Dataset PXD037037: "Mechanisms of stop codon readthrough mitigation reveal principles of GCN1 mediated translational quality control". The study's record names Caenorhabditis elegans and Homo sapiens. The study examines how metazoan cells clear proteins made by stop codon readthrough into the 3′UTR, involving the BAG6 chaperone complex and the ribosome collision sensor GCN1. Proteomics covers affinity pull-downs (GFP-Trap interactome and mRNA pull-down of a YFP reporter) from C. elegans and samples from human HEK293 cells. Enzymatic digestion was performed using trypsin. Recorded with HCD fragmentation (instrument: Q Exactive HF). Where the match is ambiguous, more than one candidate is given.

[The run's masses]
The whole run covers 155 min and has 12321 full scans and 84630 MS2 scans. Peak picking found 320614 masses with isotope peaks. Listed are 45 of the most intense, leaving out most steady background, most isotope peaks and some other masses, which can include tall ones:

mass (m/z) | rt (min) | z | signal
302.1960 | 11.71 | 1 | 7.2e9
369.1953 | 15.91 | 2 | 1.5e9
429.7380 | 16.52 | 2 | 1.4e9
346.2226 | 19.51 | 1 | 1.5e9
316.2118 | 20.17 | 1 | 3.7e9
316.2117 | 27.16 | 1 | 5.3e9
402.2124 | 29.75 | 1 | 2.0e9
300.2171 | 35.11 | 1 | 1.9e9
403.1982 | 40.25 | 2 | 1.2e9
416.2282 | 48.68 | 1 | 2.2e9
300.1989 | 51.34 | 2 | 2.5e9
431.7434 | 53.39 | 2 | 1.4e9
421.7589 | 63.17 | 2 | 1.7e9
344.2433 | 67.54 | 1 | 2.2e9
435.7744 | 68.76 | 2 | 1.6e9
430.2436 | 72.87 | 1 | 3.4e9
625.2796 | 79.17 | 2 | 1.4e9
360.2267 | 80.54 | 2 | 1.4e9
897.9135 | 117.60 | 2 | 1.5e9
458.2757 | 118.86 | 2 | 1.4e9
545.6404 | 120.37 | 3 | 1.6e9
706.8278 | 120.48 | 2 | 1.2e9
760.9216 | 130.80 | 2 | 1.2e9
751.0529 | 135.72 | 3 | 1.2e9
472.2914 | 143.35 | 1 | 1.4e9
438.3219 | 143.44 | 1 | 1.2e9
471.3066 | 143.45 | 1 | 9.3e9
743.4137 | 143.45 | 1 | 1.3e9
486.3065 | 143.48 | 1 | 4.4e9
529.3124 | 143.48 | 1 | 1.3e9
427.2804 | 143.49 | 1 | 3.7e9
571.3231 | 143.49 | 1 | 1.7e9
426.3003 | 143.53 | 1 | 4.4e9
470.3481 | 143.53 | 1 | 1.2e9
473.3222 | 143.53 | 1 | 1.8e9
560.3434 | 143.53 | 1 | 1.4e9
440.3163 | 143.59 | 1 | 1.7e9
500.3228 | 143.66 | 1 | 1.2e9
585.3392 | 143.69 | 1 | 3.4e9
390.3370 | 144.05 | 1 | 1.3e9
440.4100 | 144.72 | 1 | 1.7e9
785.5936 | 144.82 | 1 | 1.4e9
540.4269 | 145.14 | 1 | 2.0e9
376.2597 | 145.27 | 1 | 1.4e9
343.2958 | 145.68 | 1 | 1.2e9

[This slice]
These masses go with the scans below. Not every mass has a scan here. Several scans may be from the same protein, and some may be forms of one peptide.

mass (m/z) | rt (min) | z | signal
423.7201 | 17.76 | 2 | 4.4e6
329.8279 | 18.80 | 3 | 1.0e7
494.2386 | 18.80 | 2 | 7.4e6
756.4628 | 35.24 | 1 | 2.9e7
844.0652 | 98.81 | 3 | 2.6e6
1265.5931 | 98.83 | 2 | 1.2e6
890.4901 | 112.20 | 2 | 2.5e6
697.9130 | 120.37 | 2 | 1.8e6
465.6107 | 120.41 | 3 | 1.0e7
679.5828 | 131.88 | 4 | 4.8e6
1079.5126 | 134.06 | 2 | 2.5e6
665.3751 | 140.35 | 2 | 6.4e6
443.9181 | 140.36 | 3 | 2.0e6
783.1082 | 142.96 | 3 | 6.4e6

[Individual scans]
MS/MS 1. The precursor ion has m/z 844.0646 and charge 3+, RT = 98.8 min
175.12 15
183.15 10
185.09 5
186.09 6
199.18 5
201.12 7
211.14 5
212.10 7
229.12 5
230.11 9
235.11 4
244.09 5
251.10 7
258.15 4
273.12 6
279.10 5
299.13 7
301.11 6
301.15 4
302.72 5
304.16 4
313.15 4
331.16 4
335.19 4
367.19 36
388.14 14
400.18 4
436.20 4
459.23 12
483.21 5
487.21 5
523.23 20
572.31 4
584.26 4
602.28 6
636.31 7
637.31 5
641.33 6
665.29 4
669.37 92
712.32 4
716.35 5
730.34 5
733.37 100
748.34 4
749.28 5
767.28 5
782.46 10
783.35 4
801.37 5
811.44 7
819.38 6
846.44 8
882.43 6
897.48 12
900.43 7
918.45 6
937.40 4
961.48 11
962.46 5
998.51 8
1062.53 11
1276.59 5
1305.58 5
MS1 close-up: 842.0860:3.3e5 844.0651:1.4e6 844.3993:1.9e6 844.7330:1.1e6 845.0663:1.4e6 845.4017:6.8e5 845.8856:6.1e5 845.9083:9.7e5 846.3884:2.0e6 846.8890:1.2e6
Proposed peptide: GATSTTTQAVSGQDYTDIPLSNM(ox)R
Match probability: 99%
Protein: Dihydrolipoyllysine-residue acetyltransferase component of pyruvate dehydrogenase complex, mitochondrial (dlat-1, Q19749)
Assignments: y1 (175.12), int(IP-CO) (183.15), int(GQ) (186.09), int(LS) (201.12), int(IP) (211.14), b3-H2O (212.10), int(DI) (229.12), b3 (230.11), int(QD) (244.09), int(DY-CO) (251.10), int(AVS) (258.15), int(SGQ) (273.12), int(DY) (279.10), b4-H2O (299.13), int(GQD) (301.11), int(TQA) (301.15), int(TTQ-H2O) (313.15), int(TTQ) (331.16), y6-CH4SO²⁺ (335.19), y6²⁺ (367.19), int(SGQD) (388.14), b5-H2O (400.18), y3 (436.20), y4-CH4SO (459.23), y4 (523.23), y5-CH4SO (572.31), b7-H2O (602.28), y5 (636.31), y6-CH4SO (669.37), y6-NH3 (716.35), b8-H2O (730.34), y6 (733.37), b8 (748.34), y7-CH4SO (782.46), b9-H2O (801.37), b9 (819.38), y7 (846.44), y8-CH4SO (897.48), b10-H2O (900.43), b10 (918.45), y8 (961.48), y9 (1062.53), b14 (1305.58)

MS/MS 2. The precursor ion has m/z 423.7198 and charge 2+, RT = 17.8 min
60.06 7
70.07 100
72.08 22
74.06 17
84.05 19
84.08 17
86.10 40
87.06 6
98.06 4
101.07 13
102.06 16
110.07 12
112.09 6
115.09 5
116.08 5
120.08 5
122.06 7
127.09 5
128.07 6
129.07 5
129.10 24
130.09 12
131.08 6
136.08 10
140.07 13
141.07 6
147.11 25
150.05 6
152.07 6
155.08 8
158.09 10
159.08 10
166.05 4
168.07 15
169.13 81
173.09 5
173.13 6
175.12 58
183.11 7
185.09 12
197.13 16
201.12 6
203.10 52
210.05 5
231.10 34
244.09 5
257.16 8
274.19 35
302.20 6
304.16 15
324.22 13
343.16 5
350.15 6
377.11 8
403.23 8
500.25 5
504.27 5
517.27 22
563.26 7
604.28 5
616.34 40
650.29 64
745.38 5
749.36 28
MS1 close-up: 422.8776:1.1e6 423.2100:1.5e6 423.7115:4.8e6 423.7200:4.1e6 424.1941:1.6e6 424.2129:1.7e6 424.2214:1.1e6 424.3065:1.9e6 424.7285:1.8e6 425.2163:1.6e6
Proposed peptide: TEVNEVR
Match probability: 99%
Protein: Probable U6 snRNA-associated Sm-like protein LSm4 (lsm-4, Q19952)
Assignments: immonium V (72.08), a1 (74.06), immonium E-H2O (84.05), immonium N (87.06), immonium E (102.06), immonium R-NH3 (112.09), y1-NH3 (158.09), y1 (175.12), a2 (203.10), b2 (231.10), y2-NH3 (257.16), y2 (274.19), int(EVN) (343.16), y3 (403.23), y4-NH3 (500.25), y4 (517.27), y5 (616.34), y6 (745.38)

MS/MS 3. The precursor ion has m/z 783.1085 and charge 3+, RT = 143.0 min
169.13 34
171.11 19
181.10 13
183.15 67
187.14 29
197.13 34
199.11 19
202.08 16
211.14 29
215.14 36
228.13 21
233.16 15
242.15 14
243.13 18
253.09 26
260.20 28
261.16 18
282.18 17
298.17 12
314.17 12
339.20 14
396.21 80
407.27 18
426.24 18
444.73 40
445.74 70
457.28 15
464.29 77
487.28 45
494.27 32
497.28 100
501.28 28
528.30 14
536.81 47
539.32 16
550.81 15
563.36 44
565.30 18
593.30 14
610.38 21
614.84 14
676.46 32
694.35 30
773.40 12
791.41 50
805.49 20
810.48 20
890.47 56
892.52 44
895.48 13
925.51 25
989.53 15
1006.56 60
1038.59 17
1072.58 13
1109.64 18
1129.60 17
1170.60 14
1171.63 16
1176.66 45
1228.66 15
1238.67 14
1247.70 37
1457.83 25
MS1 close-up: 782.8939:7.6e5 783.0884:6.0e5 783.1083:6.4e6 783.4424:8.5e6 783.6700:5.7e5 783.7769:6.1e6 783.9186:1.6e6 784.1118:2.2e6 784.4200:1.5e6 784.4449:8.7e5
Proposed peptide: VPTLNIHDPLAGLNSELVGFIK
Match probability: 99%
Protein: Zinc metalloproteinase nas-9 (nas-9, P91137)
Assignments: a2 (169.13), b2 (197.13), int(LAG) (242.15), y2 (260.20), y5²⁺ (282.18), b3 (298.17), int(PLAG) (339.20), y3 (407.27), b8²⁺ (445.74), y4 (464.29), b9²⁺ (494.27), int(PTLNI) (539.32), b10²⁺ (550.81), y5 (563.36), b12²⁺ (614.84), y7 (805.49), b8 (890.47), y8 (892.52), y9-NH3 (989.53), y9 (1006.56), b11 (1171.63), y11 (1176.66), b12 (1228.66), y12 (1247.70), y14 (1457.83)

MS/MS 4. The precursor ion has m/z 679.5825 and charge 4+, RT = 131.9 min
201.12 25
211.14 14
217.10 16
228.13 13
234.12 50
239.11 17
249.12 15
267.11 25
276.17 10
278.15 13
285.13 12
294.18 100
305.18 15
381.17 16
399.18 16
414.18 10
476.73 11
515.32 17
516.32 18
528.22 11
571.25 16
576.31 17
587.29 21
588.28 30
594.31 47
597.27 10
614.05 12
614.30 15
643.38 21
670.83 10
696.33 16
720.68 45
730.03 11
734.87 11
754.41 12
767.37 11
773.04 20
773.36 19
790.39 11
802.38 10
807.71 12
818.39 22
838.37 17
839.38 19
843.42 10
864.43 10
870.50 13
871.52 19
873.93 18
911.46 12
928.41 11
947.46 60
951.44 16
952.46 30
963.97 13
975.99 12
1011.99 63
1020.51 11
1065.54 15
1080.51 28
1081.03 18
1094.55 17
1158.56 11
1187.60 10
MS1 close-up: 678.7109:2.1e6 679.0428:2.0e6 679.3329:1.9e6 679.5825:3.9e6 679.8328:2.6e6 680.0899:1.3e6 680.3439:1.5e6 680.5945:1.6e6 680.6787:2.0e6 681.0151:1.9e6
Proposed peptide: NFHEFLLETDRYERPPFNDFK isolated at M+1
Match probability: 90%
Protein: PRA1 family protein (praf-3, H2KZJ7)
Assignments: a2 (234.12), y2-H2O (276.17), y2 (294.18), b3-H2O (381.17), b3 (399.18), int(FHE) (414.18), b4 (528.22), int(PPFND) (571.25), y19⁴⁺ (614.05), y19⁴⁺ 13C (614.30), y11²⁺ (734.87), y6 (767.37), b19³⁺ (807.71), y19³⁺ (818.39), b13-NH3²⁺ (839.38), y7 (864.43), y15²⁺ (963.97), y18²⁺ (1158.56)

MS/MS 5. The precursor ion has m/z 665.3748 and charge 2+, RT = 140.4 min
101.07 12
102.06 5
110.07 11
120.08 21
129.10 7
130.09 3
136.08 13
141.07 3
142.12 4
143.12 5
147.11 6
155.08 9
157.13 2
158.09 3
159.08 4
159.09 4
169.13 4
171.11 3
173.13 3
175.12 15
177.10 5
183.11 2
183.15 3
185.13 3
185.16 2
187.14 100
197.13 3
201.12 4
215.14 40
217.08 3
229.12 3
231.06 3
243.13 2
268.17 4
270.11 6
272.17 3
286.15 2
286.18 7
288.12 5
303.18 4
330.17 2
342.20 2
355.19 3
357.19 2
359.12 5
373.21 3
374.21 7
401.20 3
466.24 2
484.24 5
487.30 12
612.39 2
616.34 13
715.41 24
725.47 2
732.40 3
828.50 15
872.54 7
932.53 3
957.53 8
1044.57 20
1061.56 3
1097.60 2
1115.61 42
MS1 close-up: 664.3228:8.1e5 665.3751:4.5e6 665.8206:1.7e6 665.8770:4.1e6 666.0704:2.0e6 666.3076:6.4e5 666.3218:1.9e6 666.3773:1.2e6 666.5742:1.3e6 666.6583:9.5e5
Proposed peptide: TIASEIVELAQR
Match probability: 99%
Protein: Dihydrolipoyllysine-residue acetyltransferase component of pyruvate dehydrogenase complex, mitochondrial (dlat-1, Q19749)
Assignments: immonium Q (101.07), immonium E (102.06), int(AS-H2O) (141.07), int(IA-CO) (157.13), y1-NH3 (158.09), int(AS) (159.08), y1 (175.12), int(IA) (185.13), a2 (187.14), b2-H2O (197.13), int(VE-CO) (201.12), b2 (215.14), int(SE) (217.08), int(VE) (229.12), int(EI) (243.13), b3-H2O (268.17), int(ASE-H2O) (270.11), y2-NH3 (286.15), b3 (286.18), int(ASE) (288.12), y2 (303.18), int(SEI) (330.17), int(EIV) (342.20), b4-H2O (355.19), y3-NH3 (357.19), b4 (373.21), y3 (374.21), int(IASE) (401.20), b5-H2O (484.24), y4 (487.30), y5 (616.34), y6 (715.41), y7 (828.50), y8 (957.53), y9 (1044.57), y10-H2O (1097.60), y10 (1115.61)

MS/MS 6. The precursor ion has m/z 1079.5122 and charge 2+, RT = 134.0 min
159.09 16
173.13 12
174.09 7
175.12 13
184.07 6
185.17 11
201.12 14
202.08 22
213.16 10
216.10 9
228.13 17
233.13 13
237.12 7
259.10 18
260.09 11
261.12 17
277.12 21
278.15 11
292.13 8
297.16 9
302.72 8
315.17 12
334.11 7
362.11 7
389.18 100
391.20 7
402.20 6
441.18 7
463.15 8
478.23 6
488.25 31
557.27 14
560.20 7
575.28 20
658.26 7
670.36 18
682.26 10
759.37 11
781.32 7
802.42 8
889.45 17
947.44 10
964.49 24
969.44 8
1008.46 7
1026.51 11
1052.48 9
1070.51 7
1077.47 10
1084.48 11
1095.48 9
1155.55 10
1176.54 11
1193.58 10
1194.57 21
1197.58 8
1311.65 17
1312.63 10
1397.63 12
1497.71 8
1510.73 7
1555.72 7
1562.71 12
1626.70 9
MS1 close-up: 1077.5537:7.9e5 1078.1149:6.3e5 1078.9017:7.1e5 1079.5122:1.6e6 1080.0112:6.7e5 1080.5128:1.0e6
Proposed peptide: NSWGNTWGVEHGYIYFAR isolated at M+1
Match probability: 75%
Lower-ranked matches: NSWGN(deam)TWGVEHGYIYFAR (5%); another sequence or form (20%)
Protein: Pept_C1 domain-containing protein (CELE_R07E3.1, Q21810)
Assignments, taking the likeliest candidate: immonium W (159.09), a2 (174.09), y1 (175.12), b2-H2O (184.07), b2 (202.08), y7 (889.45), y16-H2O²⁺ (969.44), y8 (1026.51), y9 (1155.55), y11 (1311.65), y12 (1497.71)

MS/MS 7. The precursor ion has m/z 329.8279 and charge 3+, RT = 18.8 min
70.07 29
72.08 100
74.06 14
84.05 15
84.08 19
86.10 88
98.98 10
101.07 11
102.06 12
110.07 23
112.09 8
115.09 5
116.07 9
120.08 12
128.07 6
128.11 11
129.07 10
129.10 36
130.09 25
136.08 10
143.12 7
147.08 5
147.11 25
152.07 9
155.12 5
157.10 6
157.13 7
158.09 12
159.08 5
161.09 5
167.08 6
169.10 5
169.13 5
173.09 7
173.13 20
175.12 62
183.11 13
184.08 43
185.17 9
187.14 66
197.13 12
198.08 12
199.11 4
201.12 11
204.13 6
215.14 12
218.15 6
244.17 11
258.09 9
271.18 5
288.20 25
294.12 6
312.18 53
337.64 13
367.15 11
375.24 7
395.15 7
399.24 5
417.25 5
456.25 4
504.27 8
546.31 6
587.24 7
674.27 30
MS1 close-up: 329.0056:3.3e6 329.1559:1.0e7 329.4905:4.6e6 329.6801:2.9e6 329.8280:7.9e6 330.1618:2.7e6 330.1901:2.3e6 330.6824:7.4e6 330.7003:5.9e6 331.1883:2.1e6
Proposed peptide: VTLSC(cam)DHR
Match probability: 99%
Protein: Dihydrolipoyllysine-residue acetyltransferase component of pyruvate dehydrogenase complex, mitochondrial (dlat-1, Q19749) (or a close relative)
Assignments: immonium V (72.08), immonium T (74.06), immonium L/I (86.10), immonium H (110.07), immonium R-NH3 (112.09), y1-NH3 (158.09), a2 (173.13), y1 (175.12), b2-H2O (183.11), int(TL-CO) (187.14), int(TL-H2O) (197.13), b2 (201.12), int(TL) (215.14), y4²⁺ (294.12), y2 (312.18), y5²⁺ (337.64), y4 (587.24), y5 (674.27)

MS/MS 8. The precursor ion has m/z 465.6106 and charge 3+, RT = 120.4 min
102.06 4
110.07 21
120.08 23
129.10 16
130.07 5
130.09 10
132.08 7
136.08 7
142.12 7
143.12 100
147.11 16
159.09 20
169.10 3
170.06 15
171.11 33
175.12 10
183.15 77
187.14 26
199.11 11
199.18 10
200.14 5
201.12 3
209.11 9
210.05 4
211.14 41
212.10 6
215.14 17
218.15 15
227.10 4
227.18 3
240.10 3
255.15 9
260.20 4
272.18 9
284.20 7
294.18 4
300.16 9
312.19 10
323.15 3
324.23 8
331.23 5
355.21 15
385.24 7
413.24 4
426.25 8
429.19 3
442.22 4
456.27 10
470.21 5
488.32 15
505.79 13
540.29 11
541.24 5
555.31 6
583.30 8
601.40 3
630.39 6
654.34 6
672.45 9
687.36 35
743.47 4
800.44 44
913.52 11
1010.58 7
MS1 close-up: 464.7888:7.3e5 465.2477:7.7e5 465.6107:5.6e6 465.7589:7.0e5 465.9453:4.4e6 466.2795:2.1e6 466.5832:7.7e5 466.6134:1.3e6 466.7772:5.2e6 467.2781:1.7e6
Proposed peptide: GLITPIIFNAHAK
Match probability: 99%
Protein: Dihydrolipoyllysine-residue acetyltransferase component of pyruvate dehydrogenase complex, mitochondrial (dlat-1, Q19749)
Assignments: immonium H (110.07), immonium F (120.08), y1-H2O (129.10), y1-NH3 (130.09), a2 (143.12), y1 (147.11), b2 (171.11), int(PI-CO) (183.15), int(IT-CO) (187.14), int(TP) (199.11), int(LI-CO) (199.18), y2-NH3 (201.12), int(AH) (209.11), int(PI) (211.14), int(IT) (215.14), y2 (218.15), int(LI) (227.18), b3 (284.20), int(ITP-H2O) (294.18), int(ITP) (312.19), int(NAH) (323.15), int(PII) (324.23), y3 (355.21), b4 (385.24), y4 (426.25), int(FNAH) (470.21), y9²⁺ (505.79), y5 (540.29), y6 (687.36), y7 (800.44), y8 (913.52), y9 (1010.58)

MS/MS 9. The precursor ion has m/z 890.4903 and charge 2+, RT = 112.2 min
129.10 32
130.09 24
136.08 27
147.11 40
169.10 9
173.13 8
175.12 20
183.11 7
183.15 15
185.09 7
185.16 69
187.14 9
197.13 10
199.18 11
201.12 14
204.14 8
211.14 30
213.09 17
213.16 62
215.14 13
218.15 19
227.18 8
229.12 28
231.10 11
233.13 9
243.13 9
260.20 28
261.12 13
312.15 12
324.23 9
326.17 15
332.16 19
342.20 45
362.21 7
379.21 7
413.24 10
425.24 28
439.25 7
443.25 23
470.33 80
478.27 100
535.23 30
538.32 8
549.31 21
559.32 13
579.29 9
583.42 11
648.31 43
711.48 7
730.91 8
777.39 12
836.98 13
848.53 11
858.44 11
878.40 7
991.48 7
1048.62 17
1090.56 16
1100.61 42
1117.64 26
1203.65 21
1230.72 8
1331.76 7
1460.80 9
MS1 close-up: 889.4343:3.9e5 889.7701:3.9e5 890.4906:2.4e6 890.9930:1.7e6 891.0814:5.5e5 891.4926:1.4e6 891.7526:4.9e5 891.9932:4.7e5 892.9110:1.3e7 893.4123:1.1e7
Proposed peptide: unknown

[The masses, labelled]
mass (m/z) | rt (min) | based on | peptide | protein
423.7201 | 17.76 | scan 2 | TEVNEVR | lsm-4
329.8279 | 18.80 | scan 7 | VTLSC(cam)DHR | dlat-1 (or a close relative)
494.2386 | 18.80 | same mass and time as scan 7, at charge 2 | VTLSC(cam)DHR | dlat-1 (or a close relative)
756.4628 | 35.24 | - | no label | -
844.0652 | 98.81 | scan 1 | GATSTTTQAVSGQDYTDIPLSNM(ox)R | dlat-1
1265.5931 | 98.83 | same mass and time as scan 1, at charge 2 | GATSTTTQAVSGQDYTDIPLSNM(ox)R | dlat-1
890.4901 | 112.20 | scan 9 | no label | -
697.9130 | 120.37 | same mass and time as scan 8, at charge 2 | GLITPIIFNAHAK | dlat-1
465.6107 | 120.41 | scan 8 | GLITPIIFNAHAK | dlat-1
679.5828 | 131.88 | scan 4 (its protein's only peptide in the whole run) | NFHEFLLETDRYERPPFNDFK isolated at M+1 | praf-3 (rests on one peptide)
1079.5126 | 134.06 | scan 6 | NSWGNTWGVEHGYIYFAR isolated at M+1 (uncertain) | Pept_C1 domain-containing protein (Q21810)
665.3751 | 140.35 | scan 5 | TIASEIVELAQR | dlat-1
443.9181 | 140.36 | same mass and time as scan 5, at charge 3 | TIASEIVELAQR | dlat-1
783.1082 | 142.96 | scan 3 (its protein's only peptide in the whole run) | VPTLNIHDPLAGLNSELVGFIK | nas-9 (rests on one peptide)

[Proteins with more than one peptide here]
- Scans 1, 5, 7 and 8: 4 peptides of Dihydrolipoyllysine-residue acetyltransferase component of pyruvate dehydrogenase complex, mitochondrial (dlat-1, Q19749). These scans cover residues 261-284, 380-392, 396-407 and 474-481 of its 507 residues. 1 of the peptides could also come from a close relative.